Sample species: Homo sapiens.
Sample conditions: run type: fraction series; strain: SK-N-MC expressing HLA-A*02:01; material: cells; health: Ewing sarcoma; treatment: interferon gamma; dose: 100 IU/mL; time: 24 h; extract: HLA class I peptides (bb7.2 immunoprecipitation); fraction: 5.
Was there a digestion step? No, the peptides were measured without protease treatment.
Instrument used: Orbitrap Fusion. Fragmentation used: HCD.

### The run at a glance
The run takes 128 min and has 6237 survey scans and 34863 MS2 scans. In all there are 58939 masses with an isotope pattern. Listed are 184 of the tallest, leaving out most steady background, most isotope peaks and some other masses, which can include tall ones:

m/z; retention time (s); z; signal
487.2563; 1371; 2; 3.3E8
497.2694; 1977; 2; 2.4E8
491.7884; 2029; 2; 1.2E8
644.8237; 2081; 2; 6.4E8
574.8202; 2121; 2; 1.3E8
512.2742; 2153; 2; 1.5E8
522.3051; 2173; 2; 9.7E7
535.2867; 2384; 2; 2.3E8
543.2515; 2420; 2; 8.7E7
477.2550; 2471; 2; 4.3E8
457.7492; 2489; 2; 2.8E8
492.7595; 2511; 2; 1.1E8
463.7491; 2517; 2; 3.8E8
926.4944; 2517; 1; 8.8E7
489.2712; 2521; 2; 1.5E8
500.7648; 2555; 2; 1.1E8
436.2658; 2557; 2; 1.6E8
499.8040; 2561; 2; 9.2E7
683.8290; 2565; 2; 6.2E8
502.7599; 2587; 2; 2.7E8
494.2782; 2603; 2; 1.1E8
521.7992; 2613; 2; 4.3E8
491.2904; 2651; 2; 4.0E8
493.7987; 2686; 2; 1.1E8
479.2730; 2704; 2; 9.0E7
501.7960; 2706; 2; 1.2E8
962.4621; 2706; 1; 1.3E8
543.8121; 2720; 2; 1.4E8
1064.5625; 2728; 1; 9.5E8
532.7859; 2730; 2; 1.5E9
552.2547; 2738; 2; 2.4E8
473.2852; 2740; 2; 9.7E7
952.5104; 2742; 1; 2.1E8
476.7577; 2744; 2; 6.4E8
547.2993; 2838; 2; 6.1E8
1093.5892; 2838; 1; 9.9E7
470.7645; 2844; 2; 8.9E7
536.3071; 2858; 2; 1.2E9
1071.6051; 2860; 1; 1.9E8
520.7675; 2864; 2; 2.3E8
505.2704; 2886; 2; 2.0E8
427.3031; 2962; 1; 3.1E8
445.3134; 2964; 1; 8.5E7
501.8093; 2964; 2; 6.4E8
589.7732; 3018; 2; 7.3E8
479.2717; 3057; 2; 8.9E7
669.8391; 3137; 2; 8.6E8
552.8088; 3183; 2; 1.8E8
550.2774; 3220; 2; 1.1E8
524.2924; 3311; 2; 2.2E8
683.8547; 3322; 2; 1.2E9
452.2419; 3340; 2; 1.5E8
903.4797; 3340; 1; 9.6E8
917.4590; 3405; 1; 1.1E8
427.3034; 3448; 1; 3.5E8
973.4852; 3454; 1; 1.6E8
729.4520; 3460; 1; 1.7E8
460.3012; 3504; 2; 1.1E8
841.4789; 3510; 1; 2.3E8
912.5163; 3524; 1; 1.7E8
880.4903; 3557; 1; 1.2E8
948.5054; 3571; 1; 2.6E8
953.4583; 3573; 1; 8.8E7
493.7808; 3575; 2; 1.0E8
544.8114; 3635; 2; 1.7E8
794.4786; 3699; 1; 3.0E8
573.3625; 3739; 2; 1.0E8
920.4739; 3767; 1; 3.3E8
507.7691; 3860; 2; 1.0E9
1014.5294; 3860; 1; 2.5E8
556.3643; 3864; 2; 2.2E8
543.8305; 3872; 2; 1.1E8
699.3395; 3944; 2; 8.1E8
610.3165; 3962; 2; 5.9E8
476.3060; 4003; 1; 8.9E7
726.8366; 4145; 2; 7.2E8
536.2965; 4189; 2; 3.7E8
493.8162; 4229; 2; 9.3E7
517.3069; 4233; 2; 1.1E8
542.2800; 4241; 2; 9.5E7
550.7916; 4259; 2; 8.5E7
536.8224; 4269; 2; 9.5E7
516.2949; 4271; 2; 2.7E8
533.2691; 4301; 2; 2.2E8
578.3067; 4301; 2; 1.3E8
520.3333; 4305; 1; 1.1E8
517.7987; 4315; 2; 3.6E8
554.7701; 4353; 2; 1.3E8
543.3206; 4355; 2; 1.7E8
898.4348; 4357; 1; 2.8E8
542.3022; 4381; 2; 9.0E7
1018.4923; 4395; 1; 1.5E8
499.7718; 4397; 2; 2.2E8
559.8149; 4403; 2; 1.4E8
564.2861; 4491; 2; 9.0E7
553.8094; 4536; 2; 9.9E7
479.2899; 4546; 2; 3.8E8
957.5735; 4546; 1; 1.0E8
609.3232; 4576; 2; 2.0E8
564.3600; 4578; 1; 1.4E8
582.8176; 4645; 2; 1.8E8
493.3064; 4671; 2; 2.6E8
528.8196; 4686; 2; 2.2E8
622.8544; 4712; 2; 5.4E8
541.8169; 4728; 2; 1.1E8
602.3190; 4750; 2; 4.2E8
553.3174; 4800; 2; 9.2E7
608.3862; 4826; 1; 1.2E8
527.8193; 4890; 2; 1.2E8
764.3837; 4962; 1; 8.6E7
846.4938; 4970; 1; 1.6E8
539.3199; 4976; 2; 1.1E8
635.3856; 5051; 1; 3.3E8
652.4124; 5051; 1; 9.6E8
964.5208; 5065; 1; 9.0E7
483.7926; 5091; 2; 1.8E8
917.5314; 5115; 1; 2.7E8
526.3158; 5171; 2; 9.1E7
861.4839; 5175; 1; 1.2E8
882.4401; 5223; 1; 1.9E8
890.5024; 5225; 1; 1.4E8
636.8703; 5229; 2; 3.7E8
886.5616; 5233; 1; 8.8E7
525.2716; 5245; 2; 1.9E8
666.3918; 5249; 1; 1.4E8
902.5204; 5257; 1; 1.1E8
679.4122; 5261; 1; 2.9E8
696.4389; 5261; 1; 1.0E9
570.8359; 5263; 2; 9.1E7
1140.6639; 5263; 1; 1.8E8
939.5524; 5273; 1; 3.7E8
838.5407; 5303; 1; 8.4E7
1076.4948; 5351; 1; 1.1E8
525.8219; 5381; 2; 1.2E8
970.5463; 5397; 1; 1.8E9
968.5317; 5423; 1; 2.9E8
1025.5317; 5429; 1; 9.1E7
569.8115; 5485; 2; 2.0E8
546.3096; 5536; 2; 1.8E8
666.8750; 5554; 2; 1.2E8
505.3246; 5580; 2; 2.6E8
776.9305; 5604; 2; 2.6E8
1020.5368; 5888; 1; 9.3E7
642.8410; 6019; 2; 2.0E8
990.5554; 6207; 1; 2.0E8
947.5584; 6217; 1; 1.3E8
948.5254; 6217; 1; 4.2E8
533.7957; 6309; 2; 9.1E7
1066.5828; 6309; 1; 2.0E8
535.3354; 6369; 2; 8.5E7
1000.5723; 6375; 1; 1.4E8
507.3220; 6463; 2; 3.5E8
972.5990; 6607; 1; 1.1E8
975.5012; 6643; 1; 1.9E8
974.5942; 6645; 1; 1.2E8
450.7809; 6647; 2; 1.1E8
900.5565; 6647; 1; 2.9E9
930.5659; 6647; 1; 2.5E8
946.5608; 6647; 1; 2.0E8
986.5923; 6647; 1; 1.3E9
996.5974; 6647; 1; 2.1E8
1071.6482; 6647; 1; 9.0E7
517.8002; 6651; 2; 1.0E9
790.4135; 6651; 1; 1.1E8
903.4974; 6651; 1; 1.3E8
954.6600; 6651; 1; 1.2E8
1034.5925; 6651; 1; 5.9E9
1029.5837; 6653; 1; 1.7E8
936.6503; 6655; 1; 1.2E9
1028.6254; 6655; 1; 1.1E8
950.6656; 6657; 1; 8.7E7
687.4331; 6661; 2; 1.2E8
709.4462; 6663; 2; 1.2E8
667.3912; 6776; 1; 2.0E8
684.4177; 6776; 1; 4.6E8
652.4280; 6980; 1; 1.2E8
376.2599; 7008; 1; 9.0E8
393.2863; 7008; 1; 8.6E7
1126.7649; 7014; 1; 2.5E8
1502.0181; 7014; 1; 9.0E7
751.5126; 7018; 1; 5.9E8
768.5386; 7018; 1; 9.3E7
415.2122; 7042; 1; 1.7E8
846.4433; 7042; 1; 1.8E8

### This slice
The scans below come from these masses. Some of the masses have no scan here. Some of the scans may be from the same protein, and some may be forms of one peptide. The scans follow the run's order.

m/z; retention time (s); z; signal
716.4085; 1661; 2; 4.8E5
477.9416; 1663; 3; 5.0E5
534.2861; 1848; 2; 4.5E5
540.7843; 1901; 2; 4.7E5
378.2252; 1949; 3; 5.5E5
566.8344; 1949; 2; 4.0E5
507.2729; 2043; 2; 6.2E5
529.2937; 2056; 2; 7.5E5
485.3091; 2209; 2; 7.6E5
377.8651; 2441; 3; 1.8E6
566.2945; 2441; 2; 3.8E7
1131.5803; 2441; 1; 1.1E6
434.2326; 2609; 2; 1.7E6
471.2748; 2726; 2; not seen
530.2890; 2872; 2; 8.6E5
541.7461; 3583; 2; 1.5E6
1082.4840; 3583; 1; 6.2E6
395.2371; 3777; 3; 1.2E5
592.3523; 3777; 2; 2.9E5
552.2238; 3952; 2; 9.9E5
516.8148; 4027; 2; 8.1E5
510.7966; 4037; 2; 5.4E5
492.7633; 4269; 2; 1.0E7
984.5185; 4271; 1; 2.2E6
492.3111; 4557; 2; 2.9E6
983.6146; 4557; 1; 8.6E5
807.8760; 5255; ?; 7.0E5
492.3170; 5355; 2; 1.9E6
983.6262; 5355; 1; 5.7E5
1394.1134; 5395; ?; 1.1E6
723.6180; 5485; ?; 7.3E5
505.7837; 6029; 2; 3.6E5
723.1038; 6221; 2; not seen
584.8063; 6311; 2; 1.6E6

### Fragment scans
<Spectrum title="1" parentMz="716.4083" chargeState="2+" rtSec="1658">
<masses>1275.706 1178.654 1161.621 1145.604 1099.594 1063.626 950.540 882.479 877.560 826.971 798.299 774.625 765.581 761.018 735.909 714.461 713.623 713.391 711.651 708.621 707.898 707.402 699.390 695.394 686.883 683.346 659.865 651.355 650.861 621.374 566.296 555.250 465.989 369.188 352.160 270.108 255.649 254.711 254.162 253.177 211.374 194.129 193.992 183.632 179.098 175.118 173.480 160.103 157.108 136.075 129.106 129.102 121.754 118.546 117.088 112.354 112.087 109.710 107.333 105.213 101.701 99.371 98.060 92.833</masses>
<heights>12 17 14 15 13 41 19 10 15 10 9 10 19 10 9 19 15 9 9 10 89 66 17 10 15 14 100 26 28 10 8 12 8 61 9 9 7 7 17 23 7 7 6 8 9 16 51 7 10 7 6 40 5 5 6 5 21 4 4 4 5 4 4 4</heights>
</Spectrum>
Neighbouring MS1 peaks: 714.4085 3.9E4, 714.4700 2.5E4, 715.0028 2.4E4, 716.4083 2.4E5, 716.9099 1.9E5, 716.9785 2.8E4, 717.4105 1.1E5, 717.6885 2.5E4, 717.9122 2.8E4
Possible peptides: {"RPDGEKKAYVRL": "firm"}
From: Large ribosomal subunit protein uL23 (RPL23A, P62750)
Explained peaks:
mz,ion
621.37,y5
877.56,y7
1063.63,y9
1178.65,y10
1275.71,y11
254.16,b2
369.19,b3
555.25,b5
683.35,b6
882.48,b8
650.86,b11++
1161.62,y10-NH3
352.16,b3-NH3
707.40,parent-H2O++
707.90,parent-NH3++
270.11,internal-PDG
112.09,immonium R-NH3
136.08,immonium Y

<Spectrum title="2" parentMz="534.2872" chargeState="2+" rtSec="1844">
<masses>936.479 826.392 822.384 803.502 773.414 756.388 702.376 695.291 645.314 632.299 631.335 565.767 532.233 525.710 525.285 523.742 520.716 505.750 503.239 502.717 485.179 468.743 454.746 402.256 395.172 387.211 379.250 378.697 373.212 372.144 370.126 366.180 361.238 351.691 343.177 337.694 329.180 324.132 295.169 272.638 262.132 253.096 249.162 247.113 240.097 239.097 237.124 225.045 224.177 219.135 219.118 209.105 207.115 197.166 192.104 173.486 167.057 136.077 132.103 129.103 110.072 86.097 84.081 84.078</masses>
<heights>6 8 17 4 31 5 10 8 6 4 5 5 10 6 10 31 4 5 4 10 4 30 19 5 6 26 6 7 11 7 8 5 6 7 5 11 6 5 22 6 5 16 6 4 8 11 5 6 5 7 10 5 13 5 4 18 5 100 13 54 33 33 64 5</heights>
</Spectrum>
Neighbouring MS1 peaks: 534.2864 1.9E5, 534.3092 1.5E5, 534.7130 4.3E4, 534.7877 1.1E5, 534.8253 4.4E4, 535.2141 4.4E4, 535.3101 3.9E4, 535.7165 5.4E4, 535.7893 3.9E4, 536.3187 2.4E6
Possible peptides: {"KLHDHAAYL": "firm"}
From: Putative STAG3-like protein 1 (STAG3L1, P0CL83)
Explained peaks:
mz,ion
132.10,y1
295.17,y2
826.39,y7
379.25,b3
631.34,b5
702.38,b6
351.69,b6++
773.41,b7
387.21,b7++
936.48,b8
468.74,b8++
224.18,b2-H2O
361.24,b3-H2O
343.18,b6-NH3++
756.39,b7-NH3
378.70,b7-NH3++
525.29,parent-H2O++
209.11,internal-HA
253.10,internal-HD
324.13,internal-DHA
366.18,internal-LHD
395.17,internal-DHAA
503.24,internal-LHDH
84.08,immonium K-NH3
86.10,immonium L/I
110.07,immonium H
136.08,immonium Y

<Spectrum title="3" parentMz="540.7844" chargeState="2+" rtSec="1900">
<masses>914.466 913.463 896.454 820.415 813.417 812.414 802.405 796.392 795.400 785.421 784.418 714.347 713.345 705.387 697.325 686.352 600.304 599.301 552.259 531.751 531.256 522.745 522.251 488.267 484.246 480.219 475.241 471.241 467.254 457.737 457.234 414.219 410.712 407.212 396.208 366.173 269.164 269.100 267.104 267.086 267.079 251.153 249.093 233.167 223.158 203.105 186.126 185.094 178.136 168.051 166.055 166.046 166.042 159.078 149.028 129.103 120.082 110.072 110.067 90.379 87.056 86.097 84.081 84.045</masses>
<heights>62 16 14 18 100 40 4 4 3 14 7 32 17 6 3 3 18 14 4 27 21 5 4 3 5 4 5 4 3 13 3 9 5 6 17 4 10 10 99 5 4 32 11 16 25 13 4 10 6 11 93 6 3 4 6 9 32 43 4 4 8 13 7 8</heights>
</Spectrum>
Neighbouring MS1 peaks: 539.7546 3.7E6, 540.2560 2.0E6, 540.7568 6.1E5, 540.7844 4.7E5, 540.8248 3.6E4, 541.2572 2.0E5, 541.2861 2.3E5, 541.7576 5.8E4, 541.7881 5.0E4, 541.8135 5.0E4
Possible peptides: {"FLDGGKGHHL": "firm"}
From: Torsin-1A-interacting protein 2 (TOR1AIP2, Q8NFQ8)
Explained peaks:
mz,ion
269.16,y2
705.39,y7
820.42,y8
410.71,y8++
467.25,y9++
812.41,b8
475.24,b9++
251.15,y2-H2O
802.41,y8-H2O
233.17,a2
784.42,a8
84.08,immonium K-NH3
86.10,immonium L/I
110.07,immonium H
120.08,immonium F

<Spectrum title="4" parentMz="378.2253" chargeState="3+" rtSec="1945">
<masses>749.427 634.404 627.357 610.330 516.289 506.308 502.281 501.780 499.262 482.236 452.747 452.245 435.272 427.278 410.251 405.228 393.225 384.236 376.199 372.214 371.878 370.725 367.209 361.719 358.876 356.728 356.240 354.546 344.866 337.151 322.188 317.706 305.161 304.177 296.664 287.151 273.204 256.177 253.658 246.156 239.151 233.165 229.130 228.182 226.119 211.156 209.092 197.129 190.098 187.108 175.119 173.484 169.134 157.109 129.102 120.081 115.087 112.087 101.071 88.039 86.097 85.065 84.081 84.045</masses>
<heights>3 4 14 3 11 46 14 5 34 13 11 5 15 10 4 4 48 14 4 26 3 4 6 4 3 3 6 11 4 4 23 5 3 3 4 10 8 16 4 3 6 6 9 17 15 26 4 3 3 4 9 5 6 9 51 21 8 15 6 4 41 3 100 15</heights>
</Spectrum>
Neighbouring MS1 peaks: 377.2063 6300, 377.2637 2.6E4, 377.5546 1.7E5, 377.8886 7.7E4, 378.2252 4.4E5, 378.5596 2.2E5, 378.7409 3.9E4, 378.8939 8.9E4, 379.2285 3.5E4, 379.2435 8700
Possible peptides: {"RVQDKIFRA": "firm"}
From: Zinc finger and BTB domain-containing protein 44 (ZBTB44, Q8NCP5)
Explained peaks:
mz,ion
246.16,y2
393.23,y3
506.31,y4
253.66,y4++
634.40,y5
317.71,y5++
749.43,y6
256.18,b2
384.24,b3
499.26,b4
627.36,b5
370.73,b6++
229.13,y2-NH3
376.20,y3-NH3
239.15,b2-NH3
120.08,b2-NH3++
367.21,b3-NH3
482.24,b4-NH3
610.33,b5-NH3
361.72,b6-H2O++
228.18,a2
356.24,a3
304.18,internal-FR
84.05,immonium Q-NH3
84.08,immonium K-NH3
86.10,immonium L/I
88.04,immonium D
101.07,immonium Q
112.09,immonium R-NH3

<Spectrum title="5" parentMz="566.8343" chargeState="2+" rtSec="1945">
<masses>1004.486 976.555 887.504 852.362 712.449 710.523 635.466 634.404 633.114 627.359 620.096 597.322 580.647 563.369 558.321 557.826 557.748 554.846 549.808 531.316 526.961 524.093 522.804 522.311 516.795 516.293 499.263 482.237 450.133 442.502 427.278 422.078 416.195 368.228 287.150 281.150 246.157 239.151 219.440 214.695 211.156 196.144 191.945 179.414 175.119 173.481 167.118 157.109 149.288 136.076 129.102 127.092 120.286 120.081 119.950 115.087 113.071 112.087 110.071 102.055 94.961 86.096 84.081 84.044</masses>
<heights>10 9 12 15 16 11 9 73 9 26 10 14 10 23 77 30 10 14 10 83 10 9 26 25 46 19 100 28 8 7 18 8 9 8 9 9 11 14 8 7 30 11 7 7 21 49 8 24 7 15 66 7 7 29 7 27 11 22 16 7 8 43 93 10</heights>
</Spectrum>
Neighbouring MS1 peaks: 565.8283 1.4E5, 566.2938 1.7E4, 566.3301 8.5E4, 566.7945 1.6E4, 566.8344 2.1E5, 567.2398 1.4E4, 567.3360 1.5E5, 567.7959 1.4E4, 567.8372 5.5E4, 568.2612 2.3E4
The same neutral mass as scan 4, in a different charge state and at about the same time. Shared peaks include scan 4's b4, b5, y2 and y5.
Possible peptides: {"RVQDKIFRA": "firm"}
From: Zinc finger and BTB domain-containing protein 44 (ZBTB44, Q8NCP5)
Explained peaks:
mz,ion
246.16,y2
634.40,y5
976.56,y8
499.26,b4
627.36,b5
887.50,b7
522.31,b8++
239.15,b2-NH3
482.24,b4-NH3
557.83,parent-H2O++
558.32,parent-NH3++
84.04,immonium Q-NH3
84.08,immonium K-NH3
86.10,immonium L/I
112.09,immonium R-NH3
120.08,immonium F

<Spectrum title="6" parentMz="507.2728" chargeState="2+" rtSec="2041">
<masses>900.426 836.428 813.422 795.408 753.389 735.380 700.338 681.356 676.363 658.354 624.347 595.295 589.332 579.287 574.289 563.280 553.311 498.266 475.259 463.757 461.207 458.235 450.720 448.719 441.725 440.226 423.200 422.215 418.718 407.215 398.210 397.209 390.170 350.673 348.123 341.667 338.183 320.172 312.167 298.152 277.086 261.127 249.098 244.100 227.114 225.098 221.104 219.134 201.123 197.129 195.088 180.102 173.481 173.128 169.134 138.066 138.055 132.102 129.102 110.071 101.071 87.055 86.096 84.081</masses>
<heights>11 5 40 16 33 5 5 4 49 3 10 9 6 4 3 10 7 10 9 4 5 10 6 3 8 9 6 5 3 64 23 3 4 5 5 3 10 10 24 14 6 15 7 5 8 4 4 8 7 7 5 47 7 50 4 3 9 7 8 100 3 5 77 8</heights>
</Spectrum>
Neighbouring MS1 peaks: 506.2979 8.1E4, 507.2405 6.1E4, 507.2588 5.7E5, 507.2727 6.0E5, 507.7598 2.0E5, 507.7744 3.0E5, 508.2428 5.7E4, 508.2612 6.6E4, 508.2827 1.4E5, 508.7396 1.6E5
Possible peptides: {"SLHSRVDSL": "good"}
From: RUN and FYVE domain-containing protein 2 (RUFY2, Q8WXA3)
Explained peaks:
mz,ion
132.10,y1
219.13,y2
589.33,y5
676.36,y6
813.42,y7
407.22,y7++
463.76,y8++
201.12,b2
338.18,b3
795.41,b7
398.21,b7++
441.73,b8++
658.35,y6-H2O
320.17,b3-H2O
173.13,a2
498.27,parent-H2O++
225.10,internal-HS
458.24,internal-SRVD
86.10,immonium L/I
110.07,immonium H
Likely co-fragmented peptide: IM[+15.9949]EAIQHGV [z=2] - b2 261.13, y3 312.17, b3 390.17, y4 440.23, b4 461.21, y5 553.31, b5 574.29, y6 624.35, y7 753.39, y8 900.43

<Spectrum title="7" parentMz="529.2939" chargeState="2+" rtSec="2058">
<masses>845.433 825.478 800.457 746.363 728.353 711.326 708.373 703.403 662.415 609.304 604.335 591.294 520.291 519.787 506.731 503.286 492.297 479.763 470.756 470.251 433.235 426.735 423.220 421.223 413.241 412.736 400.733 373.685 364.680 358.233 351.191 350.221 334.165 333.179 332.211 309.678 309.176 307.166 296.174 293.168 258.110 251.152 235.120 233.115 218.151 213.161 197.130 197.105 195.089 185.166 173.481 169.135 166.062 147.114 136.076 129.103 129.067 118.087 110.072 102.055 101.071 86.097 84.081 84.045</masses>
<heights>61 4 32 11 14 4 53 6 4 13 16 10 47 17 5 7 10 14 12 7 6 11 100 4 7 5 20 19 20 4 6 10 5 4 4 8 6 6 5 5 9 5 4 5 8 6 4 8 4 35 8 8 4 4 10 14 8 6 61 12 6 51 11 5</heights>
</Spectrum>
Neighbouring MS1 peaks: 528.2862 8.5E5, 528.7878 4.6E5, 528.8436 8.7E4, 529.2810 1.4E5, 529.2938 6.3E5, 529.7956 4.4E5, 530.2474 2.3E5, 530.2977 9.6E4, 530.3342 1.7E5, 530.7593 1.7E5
Possible peptides: {"VIHGRVYDV": "firm"}
From: Cytochrome b5 type B (CYB5B, O43169)
Explained peaks:
mz,ion
118.09,y1
233.12,y2
708.37,y6
845.43,y7
423.22,y7++
479.76,y8++
213.16,b2
350.22,b3
662.42,b6
825.48,b7
413.24,b7++
470.76,b8++
332.21,b3-H2O
185.17,a2
520.29,parent-H2O++
195.09,internal-HG
251.15,internal-IH
351.19,internal-HGR
86.10,immonium L/I
110.07,immonium H
136.08,immonium Y

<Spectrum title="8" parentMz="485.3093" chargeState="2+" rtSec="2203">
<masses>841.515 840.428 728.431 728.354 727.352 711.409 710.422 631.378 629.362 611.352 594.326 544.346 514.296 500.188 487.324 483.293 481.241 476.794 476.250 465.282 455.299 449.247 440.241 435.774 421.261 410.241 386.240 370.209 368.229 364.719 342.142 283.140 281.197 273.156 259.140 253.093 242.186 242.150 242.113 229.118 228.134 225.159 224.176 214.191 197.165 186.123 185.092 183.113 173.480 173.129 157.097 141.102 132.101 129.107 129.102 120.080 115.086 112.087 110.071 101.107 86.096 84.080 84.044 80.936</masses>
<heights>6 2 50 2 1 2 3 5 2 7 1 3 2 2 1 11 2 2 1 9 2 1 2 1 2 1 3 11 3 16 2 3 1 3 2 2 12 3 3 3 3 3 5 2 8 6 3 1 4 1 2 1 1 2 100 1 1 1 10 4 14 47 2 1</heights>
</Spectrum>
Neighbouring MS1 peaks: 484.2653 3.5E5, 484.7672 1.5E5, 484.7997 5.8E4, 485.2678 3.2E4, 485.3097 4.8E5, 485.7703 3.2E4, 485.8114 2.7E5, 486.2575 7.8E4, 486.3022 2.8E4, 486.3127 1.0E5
Possible peptides: {"KLPSGKLQV": "fair", "KLPSGKNIL": "speculative"}
More than one sequence is compatible with the scan.
From: Metaxin-1 (MTX1, Q13505), if the peptide is right
Explained peaks (top candidate):
mz,ion
487.32,y4
544.35,y5
631.38,y6
728.43,y7
364.72,y7++
841.52,y8
421.26,y8++
242.19,b2
483.29,b5
242.15,b5++
228.13,y2-H2O
229.12,y2-NH3
710.42,y7-H2O
711.41,y7-NH3
224.18,b2-H2O
225.16,b2-NH3
465.28,b5-H2O
101.11,a1
214.19,a2
455.30,a5
476.79,parent-NH3++
242.11,internal-PSG
273.16,internal-SGK
370.21,internal-PSGK
386.24,internal-SGKL
611.35,internal-PSGKLQ
84.04,immonium Q-NH3
84.08,immonium K-NH3
86.10,immonium L/I

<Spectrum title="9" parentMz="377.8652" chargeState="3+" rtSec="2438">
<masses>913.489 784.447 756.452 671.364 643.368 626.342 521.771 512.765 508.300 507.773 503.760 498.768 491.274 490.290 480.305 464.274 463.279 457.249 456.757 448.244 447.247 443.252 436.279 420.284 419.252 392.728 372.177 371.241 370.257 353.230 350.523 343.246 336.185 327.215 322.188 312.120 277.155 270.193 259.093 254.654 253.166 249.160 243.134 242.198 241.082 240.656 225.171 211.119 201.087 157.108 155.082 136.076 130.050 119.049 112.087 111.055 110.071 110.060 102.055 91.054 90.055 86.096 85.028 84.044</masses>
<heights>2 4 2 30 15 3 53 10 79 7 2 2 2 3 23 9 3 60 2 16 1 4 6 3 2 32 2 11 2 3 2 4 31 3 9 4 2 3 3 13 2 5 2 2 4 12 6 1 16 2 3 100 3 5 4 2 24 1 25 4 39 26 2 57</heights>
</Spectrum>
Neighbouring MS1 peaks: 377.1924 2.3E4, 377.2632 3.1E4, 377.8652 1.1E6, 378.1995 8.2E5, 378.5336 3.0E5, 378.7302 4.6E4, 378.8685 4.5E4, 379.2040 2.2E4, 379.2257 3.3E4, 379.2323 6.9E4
Possible peptides: {"RLTHYIEEA": "firm"}
From: DDB1- and CUL4-associated factor 10 (DCAF10, Q5QP82)
Explained peaks:
mz,ion
90.06,y1
270.19,b2
371.24,b3
508.30,b4
254.65,b4++
671.36,b5
336.19,b5++
784.45,b6
392.73,b6++
913.49,b7
457.25,b7++
521.77,b8++
201.09,y2-H2O
253.17,b2-NH3
353.23,b3-H2O
490.29,b4-H2O
491.27,b4-NH3
448.24,b7-H2O++
512.77,b8-H2O++
242.20,a2
343.25,a3
480.31,a4
643.37,a5
756.45,a6
241.08,internal-EE-H2O
243.13,internal-IE
249.16,internal-YI-CO
259.09,internal-EE
277.16,internal-YI
372.18,internal-IEE
84.04,immonium E-H2O
86.10,immonium L/I
102.06,immonium E
110.07,immonium H
112.09,immonium R-NH3
136.08,immonium Y

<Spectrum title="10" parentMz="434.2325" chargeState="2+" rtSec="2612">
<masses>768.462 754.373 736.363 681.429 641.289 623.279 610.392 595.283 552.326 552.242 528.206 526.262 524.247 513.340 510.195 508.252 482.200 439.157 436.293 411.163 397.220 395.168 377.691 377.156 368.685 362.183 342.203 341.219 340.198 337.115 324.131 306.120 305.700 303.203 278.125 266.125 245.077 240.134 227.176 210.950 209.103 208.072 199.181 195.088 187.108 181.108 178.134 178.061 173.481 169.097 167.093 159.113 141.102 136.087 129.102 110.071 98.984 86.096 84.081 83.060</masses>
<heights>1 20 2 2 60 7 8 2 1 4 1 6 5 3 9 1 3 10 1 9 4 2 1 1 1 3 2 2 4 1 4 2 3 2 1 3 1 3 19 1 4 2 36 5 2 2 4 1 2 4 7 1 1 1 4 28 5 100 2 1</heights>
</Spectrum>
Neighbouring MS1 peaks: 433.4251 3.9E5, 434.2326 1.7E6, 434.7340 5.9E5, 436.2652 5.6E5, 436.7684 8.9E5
Possible peptides: {"ILDEGHAI": "firm"}
From: Helicase-like transcription factor (HLTF, Q14527)
Explained peaks:
mz,ion
340.20,y3
397.22,y4
526.26,y5
641.29,y6
754.37,y7
377.69,y7++
227.18,b2
342.20,b3
736.36,b7
368.69,b7++
508.25,y5-H2O
623.28,y6-H2O
199.18,a2
167.09,internal-GH-CO
181.11,internal-HA-CO
195.09,internal-GH
209.10,internal-HA
245.08,internal-DE
266.13,internal-GHA
306.12,internal-EGH-H2O
324.13,internal-EGH
395.17,internal-EGHA
439.16,internal-DEGH
86.10,immonium L/I
110.07,immonium H

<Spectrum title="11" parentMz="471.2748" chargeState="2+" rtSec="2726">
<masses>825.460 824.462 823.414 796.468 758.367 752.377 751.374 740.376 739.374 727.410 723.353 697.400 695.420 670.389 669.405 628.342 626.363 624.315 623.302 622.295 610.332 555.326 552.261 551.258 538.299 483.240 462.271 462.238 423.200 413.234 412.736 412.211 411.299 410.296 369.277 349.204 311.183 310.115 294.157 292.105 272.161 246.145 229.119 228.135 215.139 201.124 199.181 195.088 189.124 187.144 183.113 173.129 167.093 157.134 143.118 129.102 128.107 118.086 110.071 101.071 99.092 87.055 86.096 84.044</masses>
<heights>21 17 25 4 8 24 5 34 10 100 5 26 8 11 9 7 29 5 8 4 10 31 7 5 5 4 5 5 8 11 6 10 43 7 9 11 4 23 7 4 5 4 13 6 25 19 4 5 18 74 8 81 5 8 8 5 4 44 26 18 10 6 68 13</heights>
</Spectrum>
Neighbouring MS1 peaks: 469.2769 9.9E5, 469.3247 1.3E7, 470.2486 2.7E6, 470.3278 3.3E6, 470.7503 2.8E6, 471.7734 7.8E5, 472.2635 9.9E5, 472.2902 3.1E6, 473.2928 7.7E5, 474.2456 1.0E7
Possible peptides: {"TLGPRVAEV": "fair"}
From: Alanyl-tRNA editing protein Aarsd1 (AARSD1, Q9BTE6), if the peptide is right
Explained peaks:
mz,ion
118.09,y1
670.39,y6
727.41,y7
215.14,b2
272.16,b3
695.42,b7
824.46,b8
412.74,b8++
229.12,y2-H2O
555.33,y5-H2O
187.14,a2
796.47,a8
462.27,parent-H2O++
311.18,internal-GPR
84.04,immonium E-H2O
86.10,immonium L/I

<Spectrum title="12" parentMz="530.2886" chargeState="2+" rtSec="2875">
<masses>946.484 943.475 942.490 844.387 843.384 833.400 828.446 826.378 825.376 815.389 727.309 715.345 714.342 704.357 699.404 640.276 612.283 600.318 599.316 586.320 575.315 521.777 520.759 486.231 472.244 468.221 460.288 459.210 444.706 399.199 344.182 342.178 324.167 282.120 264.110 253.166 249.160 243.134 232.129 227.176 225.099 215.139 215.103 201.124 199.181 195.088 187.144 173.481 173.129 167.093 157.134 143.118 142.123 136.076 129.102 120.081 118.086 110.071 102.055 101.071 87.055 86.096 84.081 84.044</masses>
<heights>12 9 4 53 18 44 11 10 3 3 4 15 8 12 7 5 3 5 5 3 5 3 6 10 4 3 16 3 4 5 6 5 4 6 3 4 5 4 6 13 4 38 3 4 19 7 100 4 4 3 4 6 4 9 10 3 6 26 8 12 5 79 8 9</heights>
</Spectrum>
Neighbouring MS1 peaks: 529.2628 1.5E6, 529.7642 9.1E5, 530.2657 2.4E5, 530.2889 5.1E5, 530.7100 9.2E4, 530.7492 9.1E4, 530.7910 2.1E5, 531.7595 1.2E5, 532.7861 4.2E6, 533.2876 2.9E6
Possible peptides: {"ILEEDLRTA": "firm"}
From: Centrosome-associated protein CEP250 (CEP250, Q9BV73)
Explained peaks:
mz,ion
460.29,y4
575.32,y5
704.36,y6
833.40,y7
946.48,y8
227.18,b2
815.39,y7-H2O
199.18,a2
521.78,parent-NH3++
84.04,immonium E-H2O
86.10,immonium L/I
102.06,immonium E
Likely co-fragmented peptide: TLEDLSGHSV [z=2] - y1 118.09, b2 215.14, y3 342.18, b3 344.18, y4 399.20, b4 459.21, y5 486.23, y6 599.32, y7 714.34, y8 843.38

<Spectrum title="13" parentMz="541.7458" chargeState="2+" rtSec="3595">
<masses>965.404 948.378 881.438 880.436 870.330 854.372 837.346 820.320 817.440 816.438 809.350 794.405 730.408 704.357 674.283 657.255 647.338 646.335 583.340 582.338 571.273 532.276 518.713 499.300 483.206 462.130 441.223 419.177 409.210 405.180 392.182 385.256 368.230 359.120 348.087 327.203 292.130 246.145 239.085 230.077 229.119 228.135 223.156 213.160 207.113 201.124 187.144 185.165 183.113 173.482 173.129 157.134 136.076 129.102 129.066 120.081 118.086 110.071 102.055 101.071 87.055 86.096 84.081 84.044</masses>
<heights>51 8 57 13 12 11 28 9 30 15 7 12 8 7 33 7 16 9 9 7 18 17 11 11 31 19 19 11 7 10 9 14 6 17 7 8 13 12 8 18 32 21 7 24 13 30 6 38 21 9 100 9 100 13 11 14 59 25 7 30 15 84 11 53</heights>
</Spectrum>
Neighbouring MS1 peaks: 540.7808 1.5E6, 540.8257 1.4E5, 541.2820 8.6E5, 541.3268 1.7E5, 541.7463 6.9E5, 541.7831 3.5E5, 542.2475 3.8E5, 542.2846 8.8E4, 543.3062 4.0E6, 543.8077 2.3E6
Possible peptides: {"VINDECYQV": "firm"}
From: Sister chromatid cohesion protein PDS5 homolog A (PDS5A, Q29RF7)
Explained peaks:
mz,ion
118.09,y1
246.15,y2
409.21,y3
870.33,y7
213.16,b2
327.20,b3
571.27,b5
674.28,b6
837.35,b7
965.40,b8
228.14,y2-H2O
229.12,y2-NH3
392.18,y3-NH3
657.26,b6-NH3
820.32,b7-NH3
948.38,b8-NH3
185.17,a2
809.35,a7
230.08,internal-ND
292.13,internal-YQ
348.09,internal-DEC
359.12,internal-NDE
462.13,internal-NDEC
84.04,immonium E-H2O
86.10,immonium L/I
87.06,immonium N
101.07,immonium Q
102.06,immonium E
136.08,immonium Y

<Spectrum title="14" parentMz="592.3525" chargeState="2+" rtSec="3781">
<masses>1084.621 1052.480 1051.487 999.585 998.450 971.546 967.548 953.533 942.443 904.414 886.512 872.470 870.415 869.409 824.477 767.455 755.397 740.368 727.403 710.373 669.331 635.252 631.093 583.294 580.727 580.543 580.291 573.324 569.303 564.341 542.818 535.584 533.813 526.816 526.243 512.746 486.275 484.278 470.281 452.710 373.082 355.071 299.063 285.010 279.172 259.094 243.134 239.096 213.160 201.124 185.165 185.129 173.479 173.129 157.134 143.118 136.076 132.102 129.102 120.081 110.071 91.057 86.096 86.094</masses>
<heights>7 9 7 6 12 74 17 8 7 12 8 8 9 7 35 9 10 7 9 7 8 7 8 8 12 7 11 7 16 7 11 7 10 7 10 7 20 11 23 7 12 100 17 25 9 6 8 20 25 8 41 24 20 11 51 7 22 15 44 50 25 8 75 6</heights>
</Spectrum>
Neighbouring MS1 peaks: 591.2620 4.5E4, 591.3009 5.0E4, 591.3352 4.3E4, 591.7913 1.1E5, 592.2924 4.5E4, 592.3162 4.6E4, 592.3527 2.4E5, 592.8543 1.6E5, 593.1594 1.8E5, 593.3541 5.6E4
Possible peptides: {"VLFGSLRGHVV": "firm"}
From: Helicase-like transcription factor (HLTF, Q14527)
Explained peaks:
mz,ion
767.46,y7
824.48,y8
971.55,y9
486.28,y9++
1084.62,y10
542.82,y10++
213.16,b2
967.55,b9
484.28,b9++
533.81,b10++
953.53,y9-H2O
185.17,a2
86.10,immonium L/I
110.07,immonium H
120.08,immonium F

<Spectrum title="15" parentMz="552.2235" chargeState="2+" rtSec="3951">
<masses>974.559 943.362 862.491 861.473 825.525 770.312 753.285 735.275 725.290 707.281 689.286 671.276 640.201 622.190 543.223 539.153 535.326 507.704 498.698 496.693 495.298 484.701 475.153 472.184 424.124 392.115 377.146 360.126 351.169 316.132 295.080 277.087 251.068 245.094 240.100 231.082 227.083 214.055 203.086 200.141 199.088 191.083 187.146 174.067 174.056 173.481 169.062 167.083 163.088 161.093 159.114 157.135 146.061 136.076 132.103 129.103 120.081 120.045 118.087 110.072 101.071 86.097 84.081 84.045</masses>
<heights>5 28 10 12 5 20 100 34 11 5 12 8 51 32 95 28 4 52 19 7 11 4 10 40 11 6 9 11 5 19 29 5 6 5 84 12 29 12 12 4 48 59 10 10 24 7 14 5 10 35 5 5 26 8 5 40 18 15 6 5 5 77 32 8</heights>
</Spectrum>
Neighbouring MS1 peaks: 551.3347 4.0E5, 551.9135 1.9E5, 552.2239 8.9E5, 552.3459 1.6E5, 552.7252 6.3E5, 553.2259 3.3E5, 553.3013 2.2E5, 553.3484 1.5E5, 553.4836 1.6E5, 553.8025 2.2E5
Possible peptides: none found

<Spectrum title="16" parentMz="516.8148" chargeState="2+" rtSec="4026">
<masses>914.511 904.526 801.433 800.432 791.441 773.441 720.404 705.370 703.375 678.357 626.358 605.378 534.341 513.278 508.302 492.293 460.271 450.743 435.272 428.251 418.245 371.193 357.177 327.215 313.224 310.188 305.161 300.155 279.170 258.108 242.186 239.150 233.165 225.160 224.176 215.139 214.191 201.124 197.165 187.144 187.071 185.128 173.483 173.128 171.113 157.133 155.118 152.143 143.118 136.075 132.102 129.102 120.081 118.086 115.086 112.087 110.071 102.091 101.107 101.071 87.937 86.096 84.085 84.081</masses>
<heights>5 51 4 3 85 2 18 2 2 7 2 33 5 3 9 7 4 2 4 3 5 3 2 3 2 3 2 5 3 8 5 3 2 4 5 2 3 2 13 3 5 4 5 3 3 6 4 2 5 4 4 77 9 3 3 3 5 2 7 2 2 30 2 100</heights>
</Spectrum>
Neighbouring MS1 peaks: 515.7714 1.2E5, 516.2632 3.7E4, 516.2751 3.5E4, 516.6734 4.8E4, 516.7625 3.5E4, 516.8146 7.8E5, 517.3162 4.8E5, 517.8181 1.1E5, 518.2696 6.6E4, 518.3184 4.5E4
Possible peptides: {"KLADAVRFL": "firm"}
From: WD repeat and FYVE domain-containing protein 3 (WDFY3, Q8IZQ1)
Explained peaks:
mz,ion
132.10,y1
279.17,y2
435.27,y3
534.34,y4
605.38,y5
720.40,y6
791.44,y7
904.53,y8
242.19,b2
313.22,b3
428.25,b4
418.25,y3-NH3
703.38,y6-NH3
224.18,b2-H2O
225.16,b2-NH3
101.11,a1
214.19,a2
508.30,parent-NH3++
143.12,internal-AV-CO
157.13,internal-LA-CO
171.11,internal-AV
185.13,internal-LA
187.07,internal-AD
258.11,internal-ADA
300.16,internal-LAD
327.22,internal-AVR
357.18,internal-ADAV
371.19,internal-LADA
84.08,immonium K-NH3
86.10,immonium L/I
112.09,immonium R-NH3
120.08,immonium F

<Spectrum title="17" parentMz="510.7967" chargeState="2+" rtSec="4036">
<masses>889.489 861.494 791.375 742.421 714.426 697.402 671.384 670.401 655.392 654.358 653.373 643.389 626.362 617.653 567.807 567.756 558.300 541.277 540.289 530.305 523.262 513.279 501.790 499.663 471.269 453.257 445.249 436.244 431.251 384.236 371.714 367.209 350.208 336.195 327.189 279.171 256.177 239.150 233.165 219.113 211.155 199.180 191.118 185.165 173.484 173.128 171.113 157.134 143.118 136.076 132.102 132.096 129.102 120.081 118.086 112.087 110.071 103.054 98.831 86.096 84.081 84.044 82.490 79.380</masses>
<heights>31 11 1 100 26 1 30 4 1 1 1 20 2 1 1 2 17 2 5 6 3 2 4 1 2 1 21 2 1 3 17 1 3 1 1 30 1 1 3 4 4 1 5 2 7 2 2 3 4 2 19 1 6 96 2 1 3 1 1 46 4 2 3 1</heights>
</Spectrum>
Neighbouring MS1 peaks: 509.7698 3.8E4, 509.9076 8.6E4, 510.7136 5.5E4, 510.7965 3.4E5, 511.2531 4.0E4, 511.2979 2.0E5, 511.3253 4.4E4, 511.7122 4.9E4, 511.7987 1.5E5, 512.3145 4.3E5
Possible peptides: {"RVQSSIAFL": "firm"}
From: Cation-independent mannose-6-phosphate receptor (IGF2R, P11717)
Explained peaks:
mz,ion
132.10,y1
279.17,y2
350.21,y3
256.18,b2
384.24,b3
471.27,b4
558.30,b5
671.38,b6
336.20,b6++
742.42,b7
371.71,b7++
889.49,b8
445.25,b8++
239.15,b2-NH3
367.21,b3-NH3
453.26,b4-H2O
540.29,b5-H2O
541.28,b5-NH3
653.37,b6-H2O
654.36,b6-NH3
327.19,b6-H2O++
436.24,b8-H2O++
530.31,a5
643.39,a6
714.43,a7
861.49,a8
501.79,parent-H2O++
191.12,internal-AF-CO
219.11,internal-AF
84.04,immonium Q-NH3
86.10,immonium L/I
112.09,immonium R-NH3
120.08,immonium F

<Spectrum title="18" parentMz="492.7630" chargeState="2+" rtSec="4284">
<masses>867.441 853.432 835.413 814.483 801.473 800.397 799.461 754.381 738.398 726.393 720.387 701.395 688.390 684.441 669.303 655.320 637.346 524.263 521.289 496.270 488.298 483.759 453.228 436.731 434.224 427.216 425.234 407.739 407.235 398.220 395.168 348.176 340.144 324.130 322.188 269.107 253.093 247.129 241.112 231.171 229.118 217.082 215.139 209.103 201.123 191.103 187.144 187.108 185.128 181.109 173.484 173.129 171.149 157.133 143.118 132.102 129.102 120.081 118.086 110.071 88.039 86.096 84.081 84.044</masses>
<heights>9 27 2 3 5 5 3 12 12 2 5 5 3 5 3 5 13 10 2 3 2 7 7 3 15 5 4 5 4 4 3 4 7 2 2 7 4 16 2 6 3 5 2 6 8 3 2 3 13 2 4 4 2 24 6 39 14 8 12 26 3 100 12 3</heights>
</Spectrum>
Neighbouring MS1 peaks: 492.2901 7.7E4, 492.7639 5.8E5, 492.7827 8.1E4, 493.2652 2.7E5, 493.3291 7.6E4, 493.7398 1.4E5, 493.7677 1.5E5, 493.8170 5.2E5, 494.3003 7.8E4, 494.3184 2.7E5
Possible peptides: {"ALMHALTDL": "firm"}
From: Helicase-like transcription factor (HLTF, Q14527)
Explained peaks:
mz,ion
132.10,y1
247.13,y2
348.18,y3
800.40,y7
185.13,b2
453.23,b4
524.26,b5
637.35,b6
738.40,b7
427.22,b8++
229.12,y2-H2O
720.39,b7-H2O
835.41,b8-H2O
157.13,a2
425.23,a4
496.27,a5
483.76,parent-H2O++
181.11,internal-HA-CO
187.14,internal-LT-CO
209.10,internal-HA
215.14,internal-LT
217.08,internal-TD
241.11,internal-MH-CO
269.11,internal-MH
322.19,internal-HAL
340.14,internal-MHA
86.10,immonium L/I
88.04,immonium D
110.07,immonium H

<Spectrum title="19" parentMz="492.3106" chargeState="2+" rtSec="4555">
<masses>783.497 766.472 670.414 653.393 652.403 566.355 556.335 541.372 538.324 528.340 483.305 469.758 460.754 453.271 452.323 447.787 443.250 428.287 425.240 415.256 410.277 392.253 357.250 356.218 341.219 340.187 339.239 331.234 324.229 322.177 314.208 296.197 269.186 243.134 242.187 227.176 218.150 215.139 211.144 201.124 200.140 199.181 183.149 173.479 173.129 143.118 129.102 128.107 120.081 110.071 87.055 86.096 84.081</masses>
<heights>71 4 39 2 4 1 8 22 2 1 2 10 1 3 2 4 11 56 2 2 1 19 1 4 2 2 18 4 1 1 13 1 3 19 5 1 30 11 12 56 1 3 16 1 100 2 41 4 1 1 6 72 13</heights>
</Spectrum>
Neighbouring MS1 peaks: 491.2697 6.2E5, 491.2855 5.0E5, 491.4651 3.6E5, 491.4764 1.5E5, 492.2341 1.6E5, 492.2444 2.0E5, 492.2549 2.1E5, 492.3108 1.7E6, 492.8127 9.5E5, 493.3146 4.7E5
Possible peptides: {"SLIEIPLKA": "firm"}
From: Helicase-like transcription factor (HLTF, Q14527)
Explained peaks:
mz,ion
218.15,y2
331.23,y3
428.29,y4
541.37,y5
670.41,y6
783.50,y7
392.25,y7++
201.12,b2
314.21,b3
443.25,b4
556.34,b5
653.39,b6
766.47,b7
447.79,b8++
200.14,y2-H2O
410.28,y4-H2O
652.40,y6-H2O
296.20,b3-H2O
425.24,b4-H2O
538.32,b5-H2O
173.13,a2
415.26,a4
528.34,a5
483.31,parent-H2O++
183.15,internal-IP-CO
199.18,internal-LI-CO
211.14,internal-IP
215.14,internal-IE-CO
227.18,internal-LI
242.19,internal-LK
243.13,internal-IE
322.18,internal-EIP-H2O
324.23,internal-IPL
339.24,internal-PLK
340.19,internal-EIP
356.22,internal-LIE
452.32,internal-IPLK
453.27,internal-IEIP
84.08,immonium K-NH3
86.10,immonium L/I

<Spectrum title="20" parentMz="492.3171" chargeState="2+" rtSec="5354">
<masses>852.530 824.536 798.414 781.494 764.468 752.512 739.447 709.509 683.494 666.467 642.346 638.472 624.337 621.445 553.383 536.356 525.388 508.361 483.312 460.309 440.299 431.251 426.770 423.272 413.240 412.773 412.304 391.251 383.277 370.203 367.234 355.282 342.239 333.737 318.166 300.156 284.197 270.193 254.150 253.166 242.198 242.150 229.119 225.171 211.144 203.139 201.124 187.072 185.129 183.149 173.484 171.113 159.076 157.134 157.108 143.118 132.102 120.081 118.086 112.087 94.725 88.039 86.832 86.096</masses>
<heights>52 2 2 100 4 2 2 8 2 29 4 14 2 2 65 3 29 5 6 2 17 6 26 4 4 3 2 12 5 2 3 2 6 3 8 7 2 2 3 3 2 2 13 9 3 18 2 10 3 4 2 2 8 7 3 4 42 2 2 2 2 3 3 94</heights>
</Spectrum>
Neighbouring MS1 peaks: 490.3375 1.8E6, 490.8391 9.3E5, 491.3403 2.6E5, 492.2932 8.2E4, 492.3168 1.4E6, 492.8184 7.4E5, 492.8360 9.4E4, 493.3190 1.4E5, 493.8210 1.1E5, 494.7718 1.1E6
Possible peptides: {"RILGIIDAI": "firm"}
From: E3 ubiquitin-protein ligase CBL-B (CBLB, Q13191)
Explained peaks:
mz,ion
132.10,y1
203.14,y2
318.17,y3
431.25,y4
270.19,b2
383.28,b3
440.30,b4
553.38,b5
666.47,b6
333.74,b6++
781.49,b7
391.25,b7++
852.53,b8
426.77,b8++
185.13,y2-H2O
300.16,y3-H2O
413.24,y4-H2O
253.17,b2-NH3
423.27,b4-NH3
536.36,b5-NH3
764.47,b7-NH3
242.20,a2
355.28,a3
412.30,a4
525.39,a5
638.47,a6
824.54,a8
483.31,parent-H2O++
143.12,internal-LG-CO
159.08,internal-DA-CO
171.11,internal-LG
187.07,internal-DA
201.12,internal-ID-CO
229.12,internal-ID
284.20,internal-ILG
86.10,immonium L/I
88.04,immonium D
112.09,immonium R-NH3

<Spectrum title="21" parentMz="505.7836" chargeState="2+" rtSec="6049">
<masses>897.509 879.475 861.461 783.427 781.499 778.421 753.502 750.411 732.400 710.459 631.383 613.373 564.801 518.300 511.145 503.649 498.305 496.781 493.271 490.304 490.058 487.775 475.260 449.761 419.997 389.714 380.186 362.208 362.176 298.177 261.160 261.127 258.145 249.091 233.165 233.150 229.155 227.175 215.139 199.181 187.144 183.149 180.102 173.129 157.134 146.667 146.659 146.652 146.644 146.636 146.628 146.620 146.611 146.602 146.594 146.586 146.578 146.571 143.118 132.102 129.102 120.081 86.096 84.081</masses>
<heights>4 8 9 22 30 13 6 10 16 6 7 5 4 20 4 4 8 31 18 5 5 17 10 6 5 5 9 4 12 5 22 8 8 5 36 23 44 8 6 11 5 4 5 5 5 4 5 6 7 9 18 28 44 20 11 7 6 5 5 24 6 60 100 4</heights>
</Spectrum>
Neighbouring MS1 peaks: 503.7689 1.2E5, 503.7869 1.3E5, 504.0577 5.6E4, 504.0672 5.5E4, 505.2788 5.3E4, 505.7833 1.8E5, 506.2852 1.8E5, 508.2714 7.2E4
Possible peptides: {"FLTGVLM[+15.9949]TL": "firm"}
From: Membrane-bound glycerophospholipid O-acyltransferase 2 (MBOAT2, Q6ZWT7)
Explained peaks:
mz,ion
132.10,y1
233.15,y2
380.19,y3
493.27,y4
750.41,y7
261.16,b2
362.21,b3
518.30,b5
631.38,b6
778.42,b7
879.48,b8
215.14,y2-H2O
362.18,y3-H2O
475.26,y4-H2O
732.40,y7-H2O
613.37,b6-H2O
861.46,b8-H2O
233.17,a2
490.30,a5
496.78,parent-H2O++
249.09,internal-M[+15.9949]T
258.15,internal-TGV
261.13,internal-LM[+15.9949]
86.10,immonium L/I
120.08,immonium F

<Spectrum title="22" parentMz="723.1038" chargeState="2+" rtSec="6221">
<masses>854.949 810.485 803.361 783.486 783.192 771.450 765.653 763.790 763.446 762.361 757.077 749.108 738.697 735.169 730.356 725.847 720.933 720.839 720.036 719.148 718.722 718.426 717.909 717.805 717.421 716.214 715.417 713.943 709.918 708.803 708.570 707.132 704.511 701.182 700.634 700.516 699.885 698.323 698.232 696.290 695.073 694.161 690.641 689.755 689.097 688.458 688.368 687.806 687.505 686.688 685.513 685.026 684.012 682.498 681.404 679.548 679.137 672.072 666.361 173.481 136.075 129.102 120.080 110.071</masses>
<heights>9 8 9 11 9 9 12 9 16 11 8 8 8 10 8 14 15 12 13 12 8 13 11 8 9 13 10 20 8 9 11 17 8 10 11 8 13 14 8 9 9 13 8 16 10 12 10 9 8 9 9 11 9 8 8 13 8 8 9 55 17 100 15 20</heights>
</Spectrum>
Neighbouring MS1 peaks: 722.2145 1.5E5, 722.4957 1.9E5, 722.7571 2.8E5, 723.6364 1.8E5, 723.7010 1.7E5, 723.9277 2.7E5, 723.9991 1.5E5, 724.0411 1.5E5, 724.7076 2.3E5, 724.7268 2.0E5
Possible peptides: unassigned

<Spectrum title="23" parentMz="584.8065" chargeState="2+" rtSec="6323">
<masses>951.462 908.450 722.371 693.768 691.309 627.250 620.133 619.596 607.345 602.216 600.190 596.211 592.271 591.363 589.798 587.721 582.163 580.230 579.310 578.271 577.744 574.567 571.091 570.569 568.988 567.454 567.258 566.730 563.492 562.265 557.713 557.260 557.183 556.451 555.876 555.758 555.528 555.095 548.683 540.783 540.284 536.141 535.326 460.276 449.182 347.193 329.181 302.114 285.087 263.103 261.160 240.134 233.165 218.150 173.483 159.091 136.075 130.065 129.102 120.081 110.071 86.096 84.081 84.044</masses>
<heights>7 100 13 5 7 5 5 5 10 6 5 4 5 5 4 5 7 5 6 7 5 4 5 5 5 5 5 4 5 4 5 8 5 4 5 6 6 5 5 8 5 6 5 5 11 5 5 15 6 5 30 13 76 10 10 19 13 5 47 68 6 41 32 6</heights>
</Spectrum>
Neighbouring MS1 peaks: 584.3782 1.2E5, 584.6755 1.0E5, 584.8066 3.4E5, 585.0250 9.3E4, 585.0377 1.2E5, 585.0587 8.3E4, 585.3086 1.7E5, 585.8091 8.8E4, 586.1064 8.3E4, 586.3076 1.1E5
Possible peptides: {"FIWDFLEKA": "firm"}
From: DENN domain-containing protein 5A (DENND5A, Q6IQ26)
Explained peaks:
mz,ion
218.15,y2
347.19,y3
460.28,y4
607.35,y5
722.37,y6
908.45,y7
261.16,b2
562.27,b4
951.46,b7
540.28,b8++
329.18,y3-H2O
233.17,a2
263.10,internal-DF
302.11,internal-WD
449.18,internal-WDF
84.04,immonium E-H2O
84.08,immonium K-NH3
86.10,immonium L/I
120.08,immonium F
159.09,immonium W

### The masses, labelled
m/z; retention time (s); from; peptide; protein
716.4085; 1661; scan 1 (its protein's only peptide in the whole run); RPDGEKKAYVRL; RPL23A (rests on one peptide)
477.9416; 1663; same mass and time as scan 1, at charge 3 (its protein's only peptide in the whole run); RPDGEKKAYVRL; RPL23A (rests on one peptide)
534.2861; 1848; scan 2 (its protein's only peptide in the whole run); KLHDHAAYL; STAG3L1 (rests on one peptide)
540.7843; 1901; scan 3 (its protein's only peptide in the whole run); FLDGGKGHHL; TOR1AIP2 (rests on one peptide)
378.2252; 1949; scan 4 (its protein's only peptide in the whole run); RVQDKIFRA; ZBTB44 (rests on one peptide)
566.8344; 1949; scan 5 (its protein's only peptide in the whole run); RVQDKIFRA; ZBTB44 (rests on one peptide)
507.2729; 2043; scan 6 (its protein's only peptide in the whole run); SLHSRVDSL; RUFY2 (rests on one peptide)
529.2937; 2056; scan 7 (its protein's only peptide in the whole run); VIHGRVYDV; CYB5B (rests on one peptide)
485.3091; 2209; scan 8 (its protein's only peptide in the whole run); KLPSGKLQV (uncertain); MTX1, if the peptide is right (rests on one peptide)
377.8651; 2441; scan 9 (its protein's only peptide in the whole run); RLTHYIEEA; DCAF10 (rests on one peptide)
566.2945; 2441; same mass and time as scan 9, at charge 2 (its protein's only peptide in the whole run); RLTHYIEEA; DCAF10 (rests on one peptide)
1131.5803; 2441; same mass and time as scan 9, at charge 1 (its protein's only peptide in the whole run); RLTHYIEEA; DCAF10 (rests on one peptide)
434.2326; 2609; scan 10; ILDEGHAI; HLTF
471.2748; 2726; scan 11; TLGPRVAEV (uncertain); AARSD1, if the peptide is right
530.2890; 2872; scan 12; ILEEDLRTA; CEP250
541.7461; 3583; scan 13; VINDECYQV; PDS5A
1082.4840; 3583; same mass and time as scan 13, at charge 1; VINDECYQV; PDS5A
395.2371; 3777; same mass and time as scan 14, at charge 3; VLFGSLRGHVV; HLTF
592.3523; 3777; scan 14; VLFGSLRGHVV; HLTF
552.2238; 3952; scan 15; unlabelled; -
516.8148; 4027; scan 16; KLADAVRFL; WDFY3
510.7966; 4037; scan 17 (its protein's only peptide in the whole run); RVQSSIAFL; IGF2R (rests on one peptide)
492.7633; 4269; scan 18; ALMHALTDL; HLTF
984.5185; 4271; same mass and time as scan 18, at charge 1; ALMHALTDL; HLTF
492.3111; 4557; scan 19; SLIEIPLKA; HLTF
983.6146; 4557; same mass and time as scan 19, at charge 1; SLIEIPLKA; HLTF
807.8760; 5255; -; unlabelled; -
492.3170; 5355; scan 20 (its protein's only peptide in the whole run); RILGIIDAI; CBLB (rests on one peptide)
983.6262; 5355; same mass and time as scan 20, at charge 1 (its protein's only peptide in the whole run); RILGIIDAI; CBLB (rests on one peptide)
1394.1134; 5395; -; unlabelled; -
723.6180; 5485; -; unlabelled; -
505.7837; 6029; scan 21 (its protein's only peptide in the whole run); FLTGVLM[+15.9949]TL; MBOAT2 (rests on one peptide)
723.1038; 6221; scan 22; unlabelled; -
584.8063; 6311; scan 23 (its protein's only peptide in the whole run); FIWDFLEKA; DENND5A (rests on one peptide)

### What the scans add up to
- Scans 10, 14, 18 and 19: 4 peptides of Helicase-like transcription factor (HLTF, Q14527). These scans cover residues 58-68, 555-562, 837-845 and 865-873 of its 1009 residues.